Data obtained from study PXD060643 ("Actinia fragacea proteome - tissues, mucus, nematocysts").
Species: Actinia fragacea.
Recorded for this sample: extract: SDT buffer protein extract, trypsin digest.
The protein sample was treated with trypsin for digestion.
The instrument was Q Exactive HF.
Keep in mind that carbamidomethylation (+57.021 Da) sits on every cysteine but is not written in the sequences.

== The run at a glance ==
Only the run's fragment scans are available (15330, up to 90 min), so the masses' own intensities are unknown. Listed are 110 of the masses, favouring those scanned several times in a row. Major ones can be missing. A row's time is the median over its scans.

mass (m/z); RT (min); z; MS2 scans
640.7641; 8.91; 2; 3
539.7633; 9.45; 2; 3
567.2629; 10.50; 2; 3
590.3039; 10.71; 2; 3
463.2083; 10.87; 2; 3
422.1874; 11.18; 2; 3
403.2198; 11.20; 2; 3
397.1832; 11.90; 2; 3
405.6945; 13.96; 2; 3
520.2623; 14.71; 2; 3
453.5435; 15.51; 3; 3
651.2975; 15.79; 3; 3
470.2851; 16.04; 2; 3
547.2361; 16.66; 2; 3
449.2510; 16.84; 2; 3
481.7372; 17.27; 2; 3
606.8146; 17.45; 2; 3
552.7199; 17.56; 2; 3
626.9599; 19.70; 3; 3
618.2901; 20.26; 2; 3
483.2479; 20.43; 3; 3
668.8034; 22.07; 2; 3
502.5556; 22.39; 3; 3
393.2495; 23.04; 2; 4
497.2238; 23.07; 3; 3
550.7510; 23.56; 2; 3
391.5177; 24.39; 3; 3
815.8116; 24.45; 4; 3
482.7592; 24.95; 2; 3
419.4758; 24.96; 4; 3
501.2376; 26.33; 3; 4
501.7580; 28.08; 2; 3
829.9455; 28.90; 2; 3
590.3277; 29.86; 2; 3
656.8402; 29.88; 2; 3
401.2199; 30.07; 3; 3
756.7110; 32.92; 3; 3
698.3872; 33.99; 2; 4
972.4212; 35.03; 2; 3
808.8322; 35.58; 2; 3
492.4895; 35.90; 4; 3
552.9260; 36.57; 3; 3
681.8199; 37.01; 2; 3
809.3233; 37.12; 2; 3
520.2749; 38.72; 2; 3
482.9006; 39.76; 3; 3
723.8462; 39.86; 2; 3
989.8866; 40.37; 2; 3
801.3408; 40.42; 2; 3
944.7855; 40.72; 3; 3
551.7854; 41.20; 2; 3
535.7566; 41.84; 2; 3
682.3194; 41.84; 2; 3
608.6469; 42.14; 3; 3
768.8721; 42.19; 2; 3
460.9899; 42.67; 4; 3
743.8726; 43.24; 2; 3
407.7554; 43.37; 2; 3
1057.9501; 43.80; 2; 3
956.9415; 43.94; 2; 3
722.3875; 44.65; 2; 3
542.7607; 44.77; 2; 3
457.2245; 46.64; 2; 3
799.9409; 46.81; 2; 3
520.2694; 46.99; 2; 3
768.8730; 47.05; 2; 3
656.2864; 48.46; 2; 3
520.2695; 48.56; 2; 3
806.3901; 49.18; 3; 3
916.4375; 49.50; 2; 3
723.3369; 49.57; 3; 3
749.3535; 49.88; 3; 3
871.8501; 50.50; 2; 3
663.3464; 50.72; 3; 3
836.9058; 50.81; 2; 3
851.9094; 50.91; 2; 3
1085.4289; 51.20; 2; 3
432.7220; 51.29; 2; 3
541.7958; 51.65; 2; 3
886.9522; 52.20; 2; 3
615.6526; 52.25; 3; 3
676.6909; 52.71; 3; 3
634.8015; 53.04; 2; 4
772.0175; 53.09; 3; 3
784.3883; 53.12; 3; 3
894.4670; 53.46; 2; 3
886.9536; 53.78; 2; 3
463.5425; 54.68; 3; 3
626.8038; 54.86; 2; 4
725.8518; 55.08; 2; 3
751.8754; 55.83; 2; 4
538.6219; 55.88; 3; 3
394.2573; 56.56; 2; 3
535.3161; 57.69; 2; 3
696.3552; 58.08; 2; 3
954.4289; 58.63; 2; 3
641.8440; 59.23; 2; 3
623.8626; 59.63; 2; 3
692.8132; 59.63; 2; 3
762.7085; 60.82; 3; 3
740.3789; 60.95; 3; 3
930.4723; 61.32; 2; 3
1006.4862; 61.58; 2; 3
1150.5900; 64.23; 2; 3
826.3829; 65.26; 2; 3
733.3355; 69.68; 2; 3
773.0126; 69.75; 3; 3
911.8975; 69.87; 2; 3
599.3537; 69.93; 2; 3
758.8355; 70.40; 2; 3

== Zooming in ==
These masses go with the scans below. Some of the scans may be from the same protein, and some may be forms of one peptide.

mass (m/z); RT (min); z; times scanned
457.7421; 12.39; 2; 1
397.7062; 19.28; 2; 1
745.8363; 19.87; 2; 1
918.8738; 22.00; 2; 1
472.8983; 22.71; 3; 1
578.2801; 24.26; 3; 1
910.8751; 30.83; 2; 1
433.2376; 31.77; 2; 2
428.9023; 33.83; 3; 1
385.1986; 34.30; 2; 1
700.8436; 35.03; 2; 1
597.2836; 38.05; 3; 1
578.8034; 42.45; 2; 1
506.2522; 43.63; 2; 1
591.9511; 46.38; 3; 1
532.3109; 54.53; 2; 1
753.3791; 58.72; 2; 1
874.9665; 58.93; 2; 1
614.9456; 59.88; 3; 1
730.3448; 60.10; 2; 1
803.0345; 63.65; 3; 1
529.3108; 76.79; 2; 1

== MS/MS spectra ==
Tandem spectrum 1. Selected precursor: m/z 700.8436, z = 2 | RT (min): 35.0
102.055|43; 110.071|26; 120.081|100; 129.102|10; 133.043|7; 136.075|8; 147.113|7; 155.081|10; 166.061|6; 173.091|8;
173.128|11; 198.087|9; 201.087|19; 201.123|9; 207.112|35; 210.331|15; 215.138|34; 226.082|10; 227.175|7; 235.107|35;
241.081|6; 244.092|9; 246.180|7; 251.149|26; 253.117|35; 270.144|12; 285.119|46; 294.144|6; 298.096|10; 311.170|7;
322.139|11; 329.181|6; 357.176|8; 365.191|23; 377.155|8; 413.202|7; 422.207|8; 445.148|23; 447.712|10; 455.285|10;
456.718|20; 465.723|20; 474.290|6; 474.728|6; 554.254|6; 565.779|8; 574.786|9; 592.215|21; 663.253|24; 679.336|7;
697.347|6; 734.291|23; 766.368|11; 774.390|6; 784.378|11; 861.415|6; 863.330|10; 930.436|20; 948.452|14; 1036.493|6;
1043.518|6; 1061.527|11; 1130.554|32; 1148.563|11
Interpreted peaks: y2 +FS at 253.117 | y11 at 1036.493 | b2 +IH at 251.149 | b3 +N at 365.191 | b8 at 774.390 | b9 +S at 861.415 | b10 +S at 948.452 | b10^2+ at 474.728 | b11 +L at 1061.527 | b12 +S at 1148.563 | b12^2+ at 574.786 | y2-H2O at 235.107 | y3-H2O at 322.139 | b9-H2O^2+ at 422.207 | b10-H2O at 930.436 | b10-H2O^2+ at 465.723 | b11-H2O at 1043.518 | b12-H2O at 1130.554 | b12-H2O^2+ at 565.779 | internal-PG at 155.081 | internal-SL-CO at 173.128 | internal-SL at 201.123 | imm(H) at 110.071 | imm(F) at 120.081
Peptide call: IHNPPGGTSSLSFS [secure, 99%]

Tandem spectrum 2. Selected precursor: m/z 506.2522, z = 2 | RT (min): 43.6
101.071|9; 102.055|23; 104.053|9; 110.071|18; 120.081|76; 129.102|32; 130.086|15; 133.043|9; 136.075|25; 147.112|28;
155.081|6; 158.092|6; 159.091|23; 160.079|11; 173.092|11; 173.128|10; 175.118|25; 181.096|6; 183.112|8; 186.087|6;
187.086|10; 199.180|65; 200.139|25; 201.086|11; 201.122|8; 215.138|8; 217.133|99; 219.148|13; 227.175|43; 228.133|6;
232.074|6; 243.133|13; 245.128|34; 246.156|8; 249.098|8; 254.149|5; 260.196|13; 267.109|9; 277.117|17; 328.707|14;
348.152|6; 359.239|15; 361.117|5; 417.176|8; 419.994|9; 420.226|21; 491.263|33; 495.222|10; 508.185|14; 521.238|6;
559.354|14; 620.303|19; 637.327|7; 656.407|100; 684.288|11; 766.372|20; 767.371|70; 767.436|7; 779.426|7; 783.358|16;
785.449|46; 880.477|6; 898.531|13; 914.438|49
Interpreted peaks: y1 +K at 147.112 | y2 +I at 260.196 | y3 +C at 420.226 | y4 +A at 491.263 | y5 +E at 620.303 | y6 +F at 767.371 | y7 +F at 914.438 | b2 +PF at 245.128 | b4 +FE at 521.238 | y1-H2O at 129.102 | y1-NH3 at 130.086 | a2 at 217.133 | internal-FEA at 348.152 | internal-EAC at 361.117 | internal-FFEA at 495.222 | internal-FEAC at 508.185 | imm(E) at 102.055 | imm(F) at 120.081 | imm(C(cam)) at 133.043
Peptide call: PFFEACIK [secure, 99%]

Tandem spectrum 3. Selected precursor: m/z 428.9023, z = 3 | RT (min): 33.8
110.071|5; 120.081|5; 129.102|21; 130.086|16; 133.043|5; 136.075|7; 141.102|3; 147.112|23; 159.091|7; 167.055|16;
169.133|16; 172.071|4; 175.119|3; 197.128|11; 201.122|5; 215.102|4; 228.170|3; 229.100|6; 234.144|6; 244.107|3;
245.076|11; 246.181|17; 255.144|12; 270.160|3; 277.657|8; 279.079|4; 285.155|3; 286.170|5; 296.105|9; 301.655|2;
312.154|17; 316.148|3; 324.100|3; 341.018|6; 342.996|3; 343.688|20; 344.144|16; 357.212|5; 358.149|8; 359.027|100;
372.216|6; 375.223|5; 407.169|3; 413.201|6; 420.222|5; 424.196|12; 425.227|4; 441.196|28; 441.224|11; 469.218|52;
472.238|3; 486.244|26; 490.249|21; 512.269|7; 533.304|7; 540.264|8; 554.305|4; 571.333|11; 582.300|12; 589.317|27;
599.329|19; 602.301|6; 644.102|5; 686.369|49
Interpreted peaks: y1 +K at 147.112 | y2 +V at 246.181 | y3 +E at 375.223 | y4 +D at 490.249 | y5 +V at 589.317 | y6 +P at 686.369 | y6^2+ at 343.688 | b4 at 486.244 | b5 +I at 599.329 | y1-H2O at 129.102 | y1-NH3 at 130.086 | y2-H2O at 228.170 | y3-H2O at 357.212 | y4-H2O at 472.238 | b4-NH3 at 469.218 | b5-NH3 at 582.300 | a5 at 571.333 | internal-GNI at 285.155 | internal-PVD at 312.154 | internal-VDE at 344.144 | internal-WGN at 358.149 | internal-PVDE at 441.196 | internal-PVDEV at 540.264 | imm(W) at 159.091
Peptide call: KWGNIPVDEVK [secure, 99%]

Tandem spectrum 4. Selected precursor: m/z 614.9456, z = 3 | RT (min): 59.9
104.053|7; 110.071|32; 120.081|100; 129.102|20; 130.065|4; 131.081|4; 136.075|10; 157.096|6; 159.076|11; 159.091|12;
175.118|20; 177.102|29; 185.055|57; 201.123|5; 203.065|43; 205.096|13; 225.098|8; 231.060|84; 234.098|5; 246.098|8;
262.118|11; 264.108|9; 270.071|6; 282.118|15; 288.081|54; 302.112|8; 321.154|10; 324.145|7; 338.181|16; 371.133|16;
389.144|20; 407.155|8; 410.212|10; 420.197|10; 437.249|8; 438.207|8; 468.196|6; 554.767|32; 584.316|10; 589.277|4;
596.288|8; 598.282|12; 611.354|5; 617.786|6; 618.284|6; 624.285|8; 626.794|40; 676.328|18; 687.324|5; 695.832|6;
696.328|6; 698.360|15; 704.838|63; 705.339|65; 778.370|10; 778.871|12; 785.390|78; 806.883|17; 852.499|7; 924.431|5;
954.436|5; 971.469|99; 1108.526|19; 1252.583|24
Interpreted peaks: y1 +R at 175.118 | y2 +Y at 338.181 | y3 +V at 437.249 | y4 +F at 584.316 | y5 +N at 698.360 | y6 +S at 785.390 | y7 +W at 971.469 | y8 +H at 1108.526 | y8^2+ at 554.767 | y9^2+ +S at 598.282 | y10 +G at 1252.583 | y10^2+ at 626.794 | y11^2+ +V at 676.328 | y12^2+ +G at 704.838 | y13^2+ +F at 778.370 | y14^2+ +G at 806.883 | b2 +DD at 231.060 | b3 +G at 288.081 | y2-NH3 at 321.154 | y7-NH3 at 954.436 | y9-H2O^2+ at 589.277 | y10-H2O^2+ at 617.786 | y10-NH3^2+ at 618.284 | y12-H2O^2+ at 695.832 | y12-NH3^2+ at 696.328 | b3-H2O at 270.071 | a2 at 203.065 | internal-GV-CO at 129.102 | internal-GV at 157.096 | internal-GF-CO at 177.102 | internal-GF at 205.096 | internal-SH at 225.098 | internal-NF at 262.118 | internal-GSH-H2O at 264.108 | internal-GSH at 282.118 | internal-HW at 324.145 | internal-GSHW at 468.196 | imm(H) at 110.071 | imm(F) at 120.081 | imm(Y) at 136.075 | imm(W) at 159.091 | y12^2+ isotope at 705.339 | y13^2+ isotope at 778.871
Peptide call: DDGFGVGSHWSNFVYR [secure, 99%]

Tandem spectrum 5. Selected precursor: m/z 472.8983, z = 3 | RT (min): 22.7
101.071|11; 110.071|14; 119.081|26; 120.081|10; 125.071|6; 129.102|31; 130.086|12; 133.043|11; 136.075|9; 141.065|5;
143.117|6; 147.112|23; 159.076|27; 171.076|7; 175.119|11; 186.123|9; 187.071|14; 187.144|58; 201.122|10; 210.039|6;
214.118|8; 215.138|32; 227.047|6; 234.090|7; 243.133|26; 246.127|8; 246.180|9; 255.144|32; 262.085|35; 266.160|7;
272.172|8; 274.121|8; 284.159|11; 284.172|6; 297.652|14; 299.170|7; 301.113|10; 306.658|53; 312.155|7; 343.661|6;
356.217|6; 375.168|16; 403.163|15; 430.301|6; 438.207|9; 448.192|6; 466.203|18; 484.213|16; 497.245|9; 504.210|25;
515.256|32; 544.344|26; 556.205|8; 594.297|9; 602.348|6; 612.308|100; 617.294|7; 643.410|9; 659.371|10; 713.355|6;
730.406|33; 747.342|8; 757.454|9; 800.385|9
Interpreted peaks: y1 +K at 147.112 | y2 +H at 284.172 | y5 +GSS at 515.256 | y6 +P at 612.308 | y6^2+ at 306.658 | y7 +T at 713.355 | y8 +S at 800.385 | b2 +TC at 262.085 | b3 +L at 375.168 | b4 +E at 504.210 | b5 +L at 617.294 | y1-H2O at 129.102 | y1-NH3 at 130.086 | y2-H2O at 266.160 | y5-H2O at 497.245 | y6-H2O at 594.297 | y6-H2O^2+ at 297.652 | a2 at 234.090 | internal-LEL at 356.217 | internal-CLE at 403.163 | internal-PGSSH at 466.203 | imm(H) at 110.071 | imm(C(cam)) at 133.043
Peptide call: TCLELSTPGSSHK [secure, 99%]

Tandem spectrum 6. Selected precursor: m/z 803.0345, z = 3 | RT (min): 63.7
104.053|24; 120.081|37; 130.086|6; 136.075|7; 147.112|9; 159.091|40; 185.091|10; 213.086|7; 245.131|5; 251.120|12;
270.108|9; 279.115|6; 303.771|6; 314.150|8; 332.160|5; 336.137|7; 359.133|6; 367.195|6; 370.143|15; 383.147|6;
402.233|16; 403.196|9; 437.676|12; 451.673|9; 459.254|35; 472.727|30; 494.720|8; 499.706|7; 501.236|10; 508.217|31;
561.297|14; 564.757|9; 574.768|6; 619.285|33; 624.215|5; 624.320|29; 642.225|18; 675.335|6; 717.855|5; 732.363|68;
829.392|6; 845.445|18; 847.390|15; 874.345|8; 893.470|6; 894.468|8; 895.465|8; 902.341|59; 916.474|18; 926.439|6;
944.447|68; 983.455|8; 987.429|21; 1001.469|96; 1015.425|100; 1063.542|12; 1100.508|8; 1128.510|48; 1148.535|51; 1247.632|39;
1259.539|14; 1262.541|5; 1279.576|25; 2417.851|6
Interpreted peaks: y1 +K at 147.112 | y4 +PGT at 402.233 | y5 +G at 459.254 | y6 +C at 619.285 | y7 +I at 732.363 | y8 +D at 847.390 | y9 +P at 944.447 | y9^2+ at 472.727 | y10 +G at 1001.469 | y10^2+ at 501.236 | y11 +F at 1148.535 | y11^2+ at 574.768 | y12 +M at 1279.576 | b3 +NMH at 383.147 | b6 +GDS at 642.225 | b7^2+ +P at 370.143 | b8 +Y at 902.341 | b8^2+ at 451.673 | b9 +L at 1015.425 | b9^2+ at 508.217 | b10 +I at 1128.510 | b10^2+ at 564.757 | b11 +M at 1259.539 | y1-NH3 at 130.086 | y8-H2O at 829.392 | y9-H2O at 926.439 | y10-H2O at 983.455 | y12-NH3 at 1262.541 | b6-H2O at 624.215 | b9-NH3^2+ at 499.706 | a8 at 874.345 | a9 at 987.429 | a10 at 1100.508 | internal-SP at 185.091 | internal-PD at 213.086 | internal-IM at 245.131 | internal-MF-CO at 251.120 | internal-GPD at 270.108 | internal-MF at 279.115 | internal-MFG at 336.137 | imm(M) at 104.053 | imm(F) at 120.081 | imm(Y) at 136.075
Peptide call: NMHGDSPYLIMFGPDICGPGTK [secure, 99%]

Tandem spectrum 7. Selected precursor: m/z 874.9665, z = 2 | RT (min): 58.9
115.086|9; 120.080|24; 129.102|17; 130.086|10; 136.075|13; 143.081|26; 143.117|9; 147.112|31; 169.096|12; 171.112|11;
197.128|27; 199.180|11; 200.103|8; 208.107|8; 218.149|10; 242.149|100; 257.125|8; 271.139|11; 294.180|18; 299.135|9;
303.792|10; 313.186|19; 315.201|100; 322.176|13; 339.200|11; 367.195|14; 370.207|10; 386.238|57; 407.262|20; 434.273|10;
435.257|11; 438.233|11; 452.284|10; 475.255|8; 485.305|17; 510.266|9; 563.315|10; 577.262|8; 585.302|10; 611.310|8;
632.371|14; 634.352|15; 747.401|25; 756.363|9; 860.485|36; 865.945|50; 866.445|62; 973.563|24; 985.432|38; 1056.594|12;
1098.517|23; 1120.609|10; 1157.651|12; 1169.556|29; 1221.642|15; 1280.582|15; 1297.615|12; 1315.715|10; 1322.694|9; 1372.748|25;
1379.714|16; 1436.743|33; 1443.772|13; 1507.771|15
Interpreted peaks: y1 +K at 147.112 | y2 +A at 218.149 | y3 +P at 315.201 | y4 +A at 386.238 | y5 +V at 485.305 | y6 +F at 632.371 | y7 +D at 747.401 | y8 +I at 860.485 | y9 +I at 973.563 | y10 +M(ox) at 1120.609 | y11 +T at 1221.642 | y12 +T at 1322.694 | y13 +G at 1379.714 | y14 +G at 1436.743 | y15 +A at 1507.771 | b2 +AA at 143.081 | b3 +V at 242.149 | b4 +A at 313.186 | b5 +G at 370.207 | y1-H2O at 129.102 | y1-NH3 at 130.086 | y11-CH4SO at 1157.651 | y13-CH4SO at 1315.715 | y14-CH4SO at 1372.748 | y15-CH4SO at 1443.772 | b7-H2O at 510.266 | b8-H2O at 611.310 | a2 at 115.086 | prec-NH3^2+ at 866.445 | internal-AV-CO at 143.117 | internal-AP at 169.096 | internal-AV at 171.112 | internal-VAPA at 339.200 | internal-TM(ox)II at 475.255 | imm(F) at 120.080
Peptide call: AAVAGGTTM(ox)IIDFVAPAK [secure, 99%]

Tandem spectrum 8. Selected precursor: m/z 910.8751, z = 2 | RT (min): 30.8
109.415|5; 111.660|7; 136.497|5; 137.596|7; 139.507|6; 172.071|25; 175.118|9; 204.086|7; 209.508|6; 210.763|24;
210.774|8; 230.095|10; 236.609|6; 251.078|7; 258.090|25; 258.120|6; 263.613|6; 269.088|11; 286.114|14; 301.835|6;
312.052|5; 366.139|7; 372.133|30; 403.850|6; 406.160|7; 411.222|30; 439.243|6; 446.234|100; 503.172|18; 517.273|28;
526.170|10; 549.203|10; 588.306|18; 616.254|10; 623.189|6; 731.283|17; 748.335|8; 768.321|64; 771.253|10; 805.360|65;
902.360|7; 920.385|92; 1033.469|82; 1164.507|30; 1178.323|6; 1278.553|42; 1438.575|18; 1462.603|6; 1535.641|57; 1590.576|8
Interpreted peaks: y1 +R at 175.118 | y4 +PSS at 446.234 | y5 +A at 517.273 | y6 +A at 588.306 | y7 +C at 748.335 | y8 +G at 805.360 | y9 +D at 920.385 | y10 +I at 1033.469 | y11 +M at 1164.507 | y12 +N at 1278.553 | y13 +C at 1438.575 | y14 +P at 1535.641 | y14^2+ at 768.321 | b2 +NG at 172.071 | b3 +N at 286.114 | b3-NH3 at 269.088 | b4-NH3 at 366.139 | b5-NH3 at 526.170 | b7-NH3 at 771.253 | a3 at 258.120 | prec-NH3^2+ at 902.360 | internal-PC-CO at 230.095 | internal-PC at 258.090 | internal-NPC at 372.133 | internal-PCNM at 503.172 | internal-PCNMI at 616.254 | internal-PCNMID at 731.283
Peptide call: NGNPCNMIDGCAAPSSR [secure, 99%]

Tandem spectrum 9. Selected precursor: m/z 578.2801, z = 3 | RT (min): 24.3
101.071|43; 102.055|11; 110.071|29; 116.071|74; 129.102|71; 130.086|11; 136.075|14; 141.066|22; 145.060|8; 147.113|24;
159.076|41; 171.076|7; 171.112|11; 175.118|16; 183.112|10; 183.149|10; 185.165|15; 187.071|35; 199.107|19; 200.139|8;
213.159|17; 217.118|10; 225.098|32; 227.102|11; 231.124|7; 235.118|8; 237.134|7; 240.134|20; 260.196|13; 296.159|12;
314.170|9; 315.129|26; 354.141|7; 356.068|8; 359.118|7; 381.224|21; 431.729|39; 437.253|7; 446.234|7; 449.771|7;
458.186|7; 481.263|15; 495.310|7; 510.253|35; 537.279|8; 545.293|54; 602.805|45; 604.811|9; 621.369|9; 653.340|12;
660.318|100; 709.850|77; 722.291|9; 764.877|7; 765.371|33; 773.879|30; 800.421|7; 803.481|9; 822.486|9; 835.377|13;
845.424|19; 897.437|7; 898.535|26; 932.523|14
Interpreted peaks: y1 +R at 175.118 | y4 +PSS at 446.234 | y7^2+ +PYR at 431.729 | y8^2+ +V at 481.263 | y9^2+ +Q at 545.293 | y10^2+ +D at 602.805 | y11^2+ +D at 660.318 | y12^2+ +V at 709.850 | y13^2+ +Q at 773.879 | b2 +GE at 187.071 | b3 +Q at 315.129 | y7-NH3 at 845.424 | y13-H2O^2+ at 764.877 | y13-NH3^2+ at 765.371 | a2 at 159.076 | internal-DDQ at 359.118 | internal-QVDD at 458.186 | imm(Q) at 101.071 | imm(E) at 102.055 | imm(Y) at 136.075
Peptide call: GEQVDDQVPYRPSSR [secure, 99%]

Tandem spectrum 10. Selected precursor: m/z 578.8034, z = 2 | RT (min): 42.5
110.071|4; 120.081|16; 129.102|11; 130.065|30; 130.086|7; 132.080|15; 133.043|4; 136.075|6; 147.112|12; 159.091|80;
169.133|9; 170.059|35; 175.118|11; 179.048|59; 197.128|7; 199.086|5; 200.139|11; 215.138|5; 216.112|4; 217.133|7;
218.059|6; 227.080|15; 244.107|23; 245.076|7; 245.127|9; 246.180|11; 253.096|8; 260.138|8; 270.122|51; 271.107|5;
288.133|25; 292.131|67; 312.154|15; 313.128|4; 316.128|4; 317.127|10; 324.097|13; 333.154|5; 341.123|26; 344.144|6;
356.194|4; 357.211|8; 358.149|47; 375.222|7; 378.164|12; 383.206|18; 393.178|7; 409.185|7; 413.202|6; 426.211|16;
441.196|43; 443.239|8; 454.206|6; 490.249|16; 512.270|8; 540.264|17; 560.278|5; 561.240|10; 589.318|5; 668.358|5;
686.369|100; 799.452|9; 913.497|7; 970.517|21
Relative to scan 3, the neutral mass is about 128.09 Da lighter. The peaks in common include scan 3's y1, y2, y3, y4, y5 and y6. Moved by the same mass: that scan's b4 to 358.149 (b3 here).
Interpreted peaks: y1 +K at 147.112 | y2 +V at 246.180 | y3 +E at 375.222 | y4 +D at 490.249 | y5 +V at 589.318 | y6 +P at 686.369 | y7 +I at 799.452 | y8 +N at 913.497 | y9 +G at 970.517 | b2 +WG at 244.107 | b3 +N at 358.149 | y1-H2O at 129.102 | y1-NH3 at 130.086 | y3-H2O at 357.211 | y6-H2O at 668.358 | b3-NH3 at 341.123 | b4-NH3 at 454.206 | a2 at 216.112 | internal-PVD at 312.154 | internal-VDE at 344.144 | internal-PVDE at 441.196 | internal-PVDEV at 540.264 | imm(W) at 159.091
Peptide call: WGNIPVDEVK [secure, 99%]

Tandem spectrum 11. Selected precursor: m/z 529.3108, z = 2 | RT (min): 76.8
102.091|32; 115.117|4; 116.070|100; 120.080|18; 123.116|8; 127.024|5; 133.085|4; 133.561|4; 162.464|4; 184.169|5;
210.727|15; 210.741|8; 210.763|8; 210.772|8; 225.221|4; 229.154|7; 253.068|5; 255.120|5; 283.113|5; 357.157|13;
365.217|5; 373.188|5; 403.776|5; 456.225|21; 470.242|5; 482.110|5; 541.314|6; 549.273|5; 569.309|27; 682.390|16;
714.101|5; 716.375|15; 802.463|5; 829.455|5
Interpreted peaks: y1 +P at 116.070 | y2 +L at 229.154 | b4 at 470.242 | b5 +V at 569.309 | b6 +L at 682.390 | b7 +F at 829.455 | a5 at 541.314 | internal-PVC at 357.157 | internal-CVL at 373.188 | internal-PVCV at 456.225 | internal-PVCVLF at 716.375 | imm(F) at 120.080
Peptide call: IPVCVLFLP [secure, 99%]

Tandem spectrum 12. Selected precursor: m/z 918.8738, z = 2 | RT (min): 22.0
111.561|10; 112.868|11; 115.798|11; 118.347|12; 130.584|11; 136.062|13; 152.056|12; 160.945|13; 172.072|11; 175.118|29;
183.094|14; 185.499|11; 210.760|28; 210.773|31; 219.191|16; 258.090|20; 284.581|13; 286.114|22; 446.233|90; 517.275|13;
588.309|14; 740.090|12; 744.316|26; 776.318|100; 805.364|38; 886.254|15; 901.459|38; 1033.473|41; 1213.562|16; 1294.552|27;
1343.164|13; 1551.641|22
Compared with scan 8, this peptide measures about 16.00 Da heavier. Shared peaks include that scan's b2, b3, y1, y4, y5, y6, y8 and y10. Shifted by that mass, divided by the ion's charge: scan 8's y12 to 1294.552, y14 to 1551.641, y14^2+ to 776.318.
Interpreted peaks: y1 +R at 175.118 | y4 +PSS at 446.233 | y5 +A at 517.275 | y6 +A at 588.309 | y8 +GC at 805.364 | y10 +ID at 1033.473 | y12 +NM(ox) at 1294.552 | y14 +PC at 1551.641 | y14^2+ at 776.318 | b2 +NG at 172.072 | b3 +N at 286.114 | y14-CH4SO^2+ at 744.316 | internal-PC at 258.090
Peptide call: NGNPCNM(ox)IDGCAAPSSR [secure, 99%]

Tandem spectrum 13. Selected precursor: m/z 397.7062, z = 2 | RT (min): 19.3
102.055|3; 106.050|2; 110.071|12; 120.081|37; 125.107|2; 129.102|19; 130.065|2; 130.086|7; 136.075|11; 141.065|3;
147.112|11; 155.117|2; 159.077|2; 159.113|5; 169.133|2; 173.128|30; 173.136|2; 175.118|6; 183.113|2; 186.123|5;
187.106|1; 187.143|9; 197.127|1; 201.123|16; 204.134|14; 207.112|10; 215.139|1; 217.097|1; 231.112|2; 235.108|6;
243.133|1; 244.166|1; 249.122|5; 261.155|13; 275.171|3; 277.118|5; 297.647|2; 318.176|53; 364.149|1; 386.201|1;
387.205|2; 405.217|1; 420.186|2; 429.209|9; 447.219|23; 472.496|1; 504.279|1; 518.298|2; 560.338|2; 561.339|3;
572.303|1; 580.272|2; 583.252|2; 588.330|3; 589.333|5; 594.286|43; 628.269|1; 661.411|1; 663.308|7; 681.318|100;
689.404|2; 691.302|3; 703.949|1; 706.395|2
Interpreted peaks: y1 +K at 147.112 | y2 +G at 204.134 | y3 +A at 275.171 | y5 +GD at 447.219 | y6 +F at 594.286 | y6^2+ at 297.647 | y7 +S at 681.318 | b2 +LS at 201.123 | b4 +FG at 405.217 | y1-H2O at 129.102 | y1-NH3 at 130.086 | y2-H2O at 186.123 | y2-NH3 at 187.106 | y5-H2O at 429.209 | y7-H2O at 663.308 | b2-H2O at 183.113 | b4-H2O at 387.205 | a2 at 173.128 | internal-SF-CO at 207.112 | internal-SF-H2O at 217.097 | internal-SF at 235.108 | imm(F) at 120.081
Peptide call: LSFGDAGK [secure, 99%]

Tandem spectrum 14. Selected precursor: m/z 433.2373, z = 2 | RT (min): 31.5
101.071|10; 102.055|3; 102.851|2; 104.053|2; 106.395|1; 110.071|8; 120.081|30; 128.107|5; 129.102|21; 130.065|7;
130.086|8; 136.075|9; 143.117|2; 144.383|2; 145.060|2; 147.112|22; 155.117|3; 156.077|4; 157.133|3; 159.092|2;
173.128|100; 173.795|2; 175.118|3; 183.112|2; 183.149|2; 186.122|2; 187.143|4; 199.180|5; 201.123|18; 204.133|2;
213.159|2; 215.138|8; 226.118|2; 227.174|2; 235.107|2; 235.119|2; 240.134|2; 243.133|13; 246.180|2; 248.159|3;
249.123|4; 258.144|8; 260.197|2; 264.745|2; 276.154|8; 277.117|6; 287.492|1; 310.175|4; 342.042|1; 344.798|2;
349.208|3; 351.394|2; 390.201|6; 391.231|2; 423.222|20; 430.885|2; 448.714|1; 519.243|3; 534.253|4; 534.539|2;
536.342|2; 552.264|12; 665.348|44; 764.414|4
Interpreted peaks: y1 +K at 147.112 | y2 +E at 276.154 | y3 +F at 423.222 | y4 +E at 552.264 | y5 +L at 665.348 | y6 +V at 764.414 | b2 +TV at 201.123 | y1-H2O at 129.102 | y1-NH3 at 130.086 | y2-H2O at 258.144 | y4-H2O at 534.253 | b2-H2O at 183.112 | a2 at 173.128 | internal-VL at 213.159 | internal-LE-CO at 215.138 | internal-LE at 243.133 | internal-EF-CO at 249.123 | internal-EF at 277.117 | internal-LEF at 390.201 | internal-LEFE at 519.243 | imm(E) at 102.055 | imm(F) at 120.081
Peptide call: TVLEFEK [secure, 99%]

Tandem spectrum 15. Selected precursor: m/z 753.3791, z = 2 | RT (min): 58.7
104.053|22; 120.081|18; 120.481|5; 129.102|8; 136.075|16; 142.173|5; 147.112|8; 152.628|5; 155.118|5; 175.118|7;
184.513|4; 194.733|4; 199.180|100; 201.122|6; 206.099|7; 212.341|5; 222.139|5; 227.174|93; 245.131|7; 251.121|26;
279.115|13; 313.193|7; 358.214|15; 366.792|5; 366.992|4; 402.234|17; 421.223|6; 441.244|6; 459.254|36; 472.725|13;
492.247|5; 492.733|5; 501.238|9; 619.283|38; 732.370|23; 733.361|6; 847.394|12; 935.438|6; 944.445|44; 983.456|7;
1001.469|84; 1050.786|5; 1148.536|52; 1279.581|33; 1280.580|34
Relative to scan 6, the neutral mass is about 901.34 Da lighter. Recurring here: that scan's y7, y8, y9, y9^2+, y10, y10^2+, y11 and y12. Shifted by that mass: that scan's b10 to 227.174 (b2 here).
Interpreted peaks: y1 +K at 147.112 | y4 +PGT at 402.234 | y5 +G at 459.254 | y6 +C at 619.283 | y7 +I at 732.370 | y8 +D at 847.394 | y9 +P at 944.445 | y9^2+ at 472.725 | y10 +G at 1001.469 | y10^2+ at 501.238 | y11 +F at 1148.536 | y12 +M at 1279.581 | b2 +LI at 227.174 | b3 +M at 358.214 | y1-H2O at 129.102 | y5-H2O at 441.244 | y10-H2O at 983.456 | a2 at 199.180 | internal-IM at 245.131 | internal-MF-CO at 251.121 | internal-MF at 279.115 | imm(M) at 104.053 | imm(F) at 120.081 | y12 isotope at 1280.580
Peptide call: LIMFGPDICGPGTK [secure, 99%]

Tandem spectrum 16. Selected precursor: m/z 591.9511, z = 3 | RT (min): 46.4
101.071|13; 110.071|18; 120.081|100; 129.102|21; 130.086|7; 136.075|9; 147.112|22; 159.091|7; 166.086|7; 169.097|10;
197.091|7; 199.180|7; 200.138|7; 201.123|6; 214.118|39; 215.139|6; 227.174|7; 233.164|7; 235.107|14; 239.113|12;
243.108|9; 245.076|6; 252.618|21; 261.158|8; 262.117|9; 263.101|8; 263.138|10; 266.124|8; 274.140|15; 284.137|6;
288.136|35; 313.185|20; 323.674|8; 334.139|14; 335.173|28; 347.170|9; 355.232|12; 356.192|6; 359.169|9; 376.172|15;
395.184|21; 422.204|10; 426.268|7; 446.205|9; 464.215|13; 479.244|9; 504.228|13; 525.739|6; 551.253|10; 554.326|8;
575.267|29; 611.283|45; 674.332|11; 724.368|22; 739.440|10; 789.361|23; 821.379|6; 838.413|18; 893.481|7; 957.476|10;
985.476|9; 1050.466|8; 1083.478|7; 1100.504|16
Interpreted peaks: y1 +K at 147.112 | y3 +GM at 335.173 | y4 +E at 464.215 | y5 +F at 611.283 | y6 +I at 724.368 | y7 +N at 838.413 | y8 +F at 985.476 | y9 +D at 1100.504 | b2 +TH at 239.113 | b3 +H at 376.172 | b4 +Q at 504.228 | b4^2+ at 252.618 | b5 +A at 575.267 | b5^2+ at 288.136 | b6 +V at 674.332 | b7 +D at 789.361 | b7^2+ at 395.184 | b9 +FN at 1050.466 | b9^2+ at 525.739 | y1-H2O at 129.102 | y1-NH3 at 130.086 | y4-H2O at 446.205 | y7-NH3 at 821.379 | y9-NH3 at 1083.478 | internal-IF-CO at 233.164 | internal-DF-CO at 235.107 | internal-IF at 261.158 | internal-FN at 262.117 | internal-DF at 263.101 | internal-HQ at 266.124 | internal-FEG at 334.139 | imm(Q) at 101.071 | imm(H) at 110.071 | imm(F) at 120.081
Peptide call: THHQAVDFNIFEGMK [secure, 99%]

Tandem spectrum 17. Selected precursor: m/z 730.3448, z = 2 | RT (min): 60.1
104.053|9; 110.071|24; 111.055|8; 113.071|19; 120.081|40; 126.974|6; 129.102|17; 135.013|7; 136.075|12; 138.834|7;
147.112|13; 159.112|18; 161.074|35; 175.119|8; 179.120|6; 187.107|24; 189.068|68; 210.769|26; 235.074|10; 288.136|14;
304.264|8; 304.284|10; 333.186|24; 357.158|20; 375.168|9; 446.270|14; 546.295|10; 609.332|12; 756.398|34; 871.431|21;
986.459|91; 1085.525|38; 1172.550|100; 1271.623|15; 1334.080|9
Interpreted peaks: y1 +R at 175.119 | y3 +GT at 333.186 | y4 +I at 446.270 | y5 +Y at 609.332 | y6 +F at 756.398 | y7 +D at 871.431 | y8 +D at 986.459 | y9 +V at 1085.525 | y10 +S at 1172.550 | y11 +V at 1271.623 | b2 +GM at 189.068 | b3 +V at 288.136 | b4 +S at 375.168 | b4-H2O at 357.158 | a2 at 161.074 | internal-VS-CO at 159.112 | internal-VS at 187.107 | imm(M) at 104.053 | imm(F) at 120.081 | imm(Y) at 136.075
Peptide call: GMVSVDDFYIGTR [secure, 99%]

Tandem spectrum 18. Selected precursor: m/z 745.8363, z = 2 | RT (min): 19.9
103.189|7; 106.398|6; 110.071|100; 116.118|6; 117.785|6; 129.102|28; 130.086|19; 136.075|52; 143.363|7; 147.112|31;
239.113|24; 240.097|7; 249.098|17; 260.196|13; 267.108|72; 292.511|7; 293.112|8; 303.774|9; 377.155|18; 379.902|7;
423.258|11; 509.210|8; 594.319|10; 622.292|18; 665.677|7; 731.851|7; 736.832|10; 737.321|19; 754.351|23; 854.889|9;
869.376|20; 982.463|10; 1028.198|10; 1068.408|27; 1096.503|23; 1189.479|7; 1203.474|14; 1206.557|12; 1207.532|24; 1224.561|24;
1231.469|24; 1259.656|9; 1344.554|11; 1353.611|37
Interpreted peaks: y1 +K at 147.112 | y2 +I at 260.196 | y3 +Y at 423.258 | y6 +GGG at 594.319 | y7 +C at 754.351 | y8 +D at 869.376 | y9 +I at 982.463 | y10 +N at 1096.503 | y11 +Q at 1224.561 | y12 +E at 1353.611 | b2 +HE at 267.108 | b4 +QN at 509.210 | b5 +I at 622.292 | b6 +D at 737.321 | b10 at 1068.408 | b11 +Y at 1231.469 | b12 +I at 1344.554 | y1-H2O at 129.102 | y1-NH3 at 130.086 | y11-H2O at 1206.557 | y11-NH3 at 1207.532 | b2-H2O at 249.098 | b3-H2O at 377.155 | a2 at 239.113 | a11 at 1203.474 | prec-H2O^2+ at 736.832 | imm(H) at 110.071 | imm(Y) at 136.075
Peptide call: HEQNIDCGGGYIK [secure, 99%]

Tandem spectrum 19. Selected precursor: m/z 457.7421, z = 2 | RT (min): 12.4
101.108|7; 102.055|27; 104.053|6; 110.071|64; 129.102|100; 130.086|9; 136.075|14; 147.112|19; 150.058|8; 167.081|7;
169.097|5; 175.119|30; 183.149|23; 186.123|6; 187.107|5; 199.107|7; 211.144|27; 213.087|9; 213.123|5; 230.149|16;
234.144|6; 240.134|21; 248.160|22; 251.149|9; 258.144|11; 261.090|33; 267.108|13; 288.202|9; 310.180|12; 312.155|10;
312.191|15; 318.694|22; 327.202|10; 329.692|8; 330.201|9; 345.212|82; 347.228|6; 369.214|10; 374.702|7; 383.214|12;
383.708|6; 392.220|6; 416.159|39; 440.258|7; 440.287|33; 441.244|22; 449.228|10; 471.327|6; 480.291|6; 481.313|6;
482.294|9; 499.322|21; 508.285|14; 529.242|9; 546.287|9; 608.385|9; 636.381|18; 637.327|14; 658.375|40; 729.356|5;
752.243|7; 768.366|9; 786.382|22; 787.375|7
Interpreted peaks: y1 +M at 150.058 | y3 +HE at 416.159 | y4 +I at 529.242 | y6 +TV at 729.356 | y7 +G at 786.382 | b2 +KG at 186.123 | b5 +TVI at 499.322 | b6 +H at 636.381 | b6^2+ at 318.694 | b7^2+ +E at 383.214 | y2-H2O at 261.090 | y7-H2O at 768.366 | b2-NH3 at 169.097 | b4-NH3 at 369.214 | b5-H2O at 481.313 | b5-NH3 at 482.294 | b6-NH3^2+ at 310.180 | b7-NH3^2+ at 374.702 | a1 at 101.108 | a5 at 471.327 | a6 at 608.385 | prec-NH3^2+ at 449.228 | internal-GTV-H2O at 240.134 | internal-GTV at 258.144 | imm(E) at 102.055 | imm(M) at 104.053 | imm(H) at 110.071
Peptide call: KGTVIHEM [secure, 99%]

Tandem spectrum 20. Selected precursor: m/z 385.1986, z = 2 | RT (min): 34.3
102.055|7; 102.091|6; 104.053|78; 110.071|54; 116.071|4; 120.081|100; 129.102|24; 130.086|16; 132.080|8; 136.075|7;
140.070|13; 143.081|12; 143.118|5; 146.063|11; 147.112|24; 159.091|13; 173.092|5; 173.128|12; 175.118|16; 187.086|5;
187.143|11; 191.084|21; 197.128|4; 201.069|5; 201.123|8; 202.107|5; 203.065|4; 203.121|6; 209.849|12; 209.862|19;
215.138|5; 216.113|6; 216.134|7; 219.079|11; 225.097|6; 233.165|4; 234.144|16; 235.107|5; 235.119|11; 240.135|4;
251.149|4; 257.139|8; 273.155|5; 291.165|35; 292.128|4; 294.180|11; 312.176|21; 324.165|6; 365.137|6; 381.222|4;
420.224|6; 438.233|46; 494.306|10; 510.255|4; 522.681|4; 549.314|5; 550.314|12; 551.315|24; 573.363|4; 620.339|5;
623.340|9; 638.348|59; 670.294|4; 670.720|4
Interpreted peaks: y1 +K at 147.112 | y2 +S at 234.144 | y3 +G at 291.165 | y4 +F at 438.233 | y5 +L at 551.315 | y6 +S at 638.348 | b2 +MS at 219.079 | y1-H2O at 129.102 | y1-NH3 at 130.086 | y2-H2O at 216.134 | y3-H2O at 273.155 | y4-H2O at 420.224 | y6-H2O at 620.339 | b2-H2O at 201.069 | a2 at 191.084 | internal-SL-CO at 173.128 | internal-SL at 201.123 | internal-FGS at 292.128 | imm(M) at 104.053 | imm(F) at 120.081
Peptide call: MSLFGSK [secure, 99%]

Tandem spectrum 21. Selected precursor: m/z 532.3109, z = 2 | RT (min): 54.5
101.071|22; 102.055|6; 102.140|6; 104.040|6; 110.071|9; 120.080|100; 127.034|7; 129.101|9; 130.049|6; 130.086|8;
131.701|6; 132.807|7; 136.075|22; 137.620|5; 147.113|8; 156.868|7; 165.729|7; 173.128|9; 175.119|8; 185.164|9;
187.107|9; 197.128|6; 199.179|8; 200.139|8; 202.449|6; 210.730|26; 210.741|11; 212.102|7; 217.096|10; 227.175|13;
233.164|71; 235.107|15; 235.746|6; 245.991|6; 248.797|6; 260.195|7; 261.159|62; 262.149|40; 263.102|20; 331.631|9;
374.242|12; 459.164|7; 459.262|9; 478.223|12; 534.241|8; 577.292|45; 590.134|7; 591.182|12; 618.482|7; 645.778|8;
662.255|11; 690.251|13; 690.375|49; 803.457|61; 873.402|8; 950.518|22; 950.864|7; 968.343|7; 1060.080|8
Interpreted peaks: y1 +R at 175.119 | y2 +S at 262.149 | y4 +TD at 478.223 | y5 +V at 577.292 | y6 +L at 690.375 | y7 +L at 803.457 | y8 +F at 950.518 | b2 +IF at 261.159 | b3 +L at 374.242 | a2 at 233.164 | internal-LL-CO at 199.179 | internal-LL at 227.175 | imm(F) at 120.080
Peptide call: IFLLVTDSR [secure, 99%]

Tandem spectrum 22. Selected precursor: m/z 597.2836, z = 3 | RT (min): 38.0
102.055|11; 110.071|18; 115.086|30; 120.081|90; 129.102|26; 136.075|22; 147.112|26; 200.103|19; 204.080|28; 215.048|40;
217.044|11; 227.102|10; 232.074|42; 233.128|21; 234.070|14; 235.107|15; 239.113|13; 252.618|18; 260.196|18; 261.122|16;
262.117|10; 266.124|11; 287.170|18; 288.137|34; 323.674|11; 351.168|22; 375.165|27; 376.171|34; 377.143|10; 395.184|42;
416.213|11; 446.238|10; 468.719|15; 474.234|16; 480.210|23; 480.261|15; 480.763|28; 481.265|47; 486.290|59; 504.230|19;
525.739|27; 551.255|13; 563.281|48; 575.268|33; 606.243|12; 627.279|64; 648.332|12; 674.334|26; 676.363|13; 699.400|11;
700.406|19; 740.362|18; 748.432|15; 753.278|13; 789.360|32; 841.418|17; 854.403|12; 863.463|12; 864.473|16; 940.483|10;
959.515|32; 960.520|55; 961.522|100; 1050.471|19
Relative to scan 16, this peptide measures about 16.00 Da heavier. Recurring here: that scan's b5, b5^2+, b6, b7, b7^2+, b9, b9^2+ and y1. Moved by the same mass: that scan's y3 to 351.168, y4 to 480.210, y5 to 627.279, y6 to 740.362, y7 to 854.403.
Interpreted peaks: y1 +K at 147.112 | y3 +GM(ox) at 351.168 | y4 +E at 480.210 | y5 +F at 627.279 | y6 +I at 740.362 | y7 +N at 854.403 | b2 +TH at 239.113 | b3 +H at 376.171 | b4 +Q at 504.230 | b4^2+ at 252.618 | b5 +A at 575.268 | b5^2+ at 288.137 | b6 +V at 674.334 | b7 +D at 789.360 | b7^2+ at 395.184 | b8^2+ +F at 468.719 | b9 +N at 1050.471 | b9^2+ at 525.739 | y1-H2O at 129.102 | y3-CH4SO at 287.170 | y4-CH4SO at 416.213 | y5-CH4SO at 563.281 | y6-CH4SO at 676.363 | internal-DFN at 377.143 | imm(E) at 102.055 | imm(H) at 110.071 | imm(F) at 120.081
Peptide call: THHQAVDFNIFEGM(ox)K [secure, 99%]

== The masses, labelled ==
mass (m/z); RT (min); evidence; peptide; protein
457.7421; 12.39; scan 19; KGTVIHEM; Metalloendopeptidase (A0A6P8J1E2)
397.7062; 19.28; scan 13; LSFGDAGK; Uncharacterized protein LOC116300486 (A0A6P8IAN3)
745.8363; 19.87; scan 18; HEQNIDCGGGYIK; Calreticulin (A0A6P8J0L6)
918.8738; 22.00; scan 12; NGNPCNM(ox)IDGCAAPSSR; Uncharacterized protein LOC116302668 (A0A6P8IM20)
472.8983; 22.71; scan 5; TCLELSTPGSSHK; Apolipophorins-like (A0A6P8H676)
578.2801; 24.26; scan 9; GEQVDDQVPYRPSSR; dihydropyrimidinase (A0A6P8JAU8)
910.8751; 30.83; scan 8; NGNPCNMIDGCAAPSSR; Uncharacterized protein LOC116302668 (A0A6P8IM20)
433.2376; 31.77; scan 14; TVLEFEK; Apolipophorins-like (A0A6P8H676)
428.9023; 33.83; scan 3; KWGNIPVDEVK; Uncharacterized protein LOC116302668 (A0A6P8IM20)
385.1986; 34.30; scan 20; MSLFGSK; Apolipophorins-like (A0A6P8H676)
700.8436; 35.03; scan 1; IHNPPGGTSSLSFS; dihydropyrimidinase (A0A6P8JAU8)
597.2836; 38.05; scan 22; THHQAVDFNIFEGM(ox)K; dihydropyrimidinase (A0A6P8JAU8)
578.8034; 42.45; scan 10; WGNIPVDEVK; Uncharacterized protein LOC116302668 (A0A6P8IM20)
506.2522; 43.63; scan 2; PFFEACIK; Apolipophorins-like (A0A6P8H676)
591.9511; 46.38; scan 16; THHQAVDFNIFEGMK; dihydropyrimidinase (A0A6P8JAU8)
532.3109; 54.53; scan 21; IFLLVTDSR; Apolipophorins-like (A0A6P8H676)
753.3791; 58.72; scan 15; LIMFGPDICGPGTK; Calreticulin (A0A6P8J0L6)
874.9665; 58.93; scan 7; AAVAGGTTM(ox)IIDFVAPAK; dihydropyrimidinase (A0A6P8JAU8)
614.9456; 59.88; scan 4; DDGFGVGSHWSNFVYR; Uncharacterized protein LOC116289070 (A0A6P8H8J2)
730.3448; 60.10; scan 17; GMVSVDDFYIGTR; dihydropyrimidinase (A0A6P8JAU8)
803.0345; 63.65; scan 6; NMHGDSPYLIMFGPDICGPGTK; Calreticulin (A0A6P8J0L6)
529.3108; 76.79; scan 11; IPVCVLFLP; Uncharacterized protein LOC116300486 (A0A6P8IAN3)

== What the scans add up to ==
- Scans 1, 7, 9, 16, 17 and 22: 5 peptides of dihydropyrimidinase (LOC116307765, A0A6P8JAU8, Actinia tenebrosa). These scans cover residues 76-106, 418-432 and 540-568 of its 568 residues.
- Scans 2, 5, 14, 20 and 21: 5 peptides of Apolipophorins-like (LOC116289154, A0A6P8H676, Actinia tenebrosa). These scans cover residues 1035-1047, 1230-1236, 2542-2548, 2602-2609 and 2773-2781 of its 2919 residues.
- Scans 3, 8, 10 and 12: 3 peptides of Uncharacterized protein LOC116302668 (LOC116302668, A0A6P8IM20, Actinia tenebrosa). These scans cover residues 153-163 and 240-256 of its 382 residues.
- Scans 6, 15 and 18: 3 peptides of Calreticulin (LOC116307343, A0A6P8J0L6, Actinia tenebrosa). These scans cover residues 98-110 and 120-141 of its 439 residues.
- Scans 11 and 13: 2 peptides of Uncharacterized protein LOC116300486 (LOC116300486, A0A6P8IAN3, Actinia tenebrosa). These scans cover residues 100-107 and 151-159 of its 159 residues.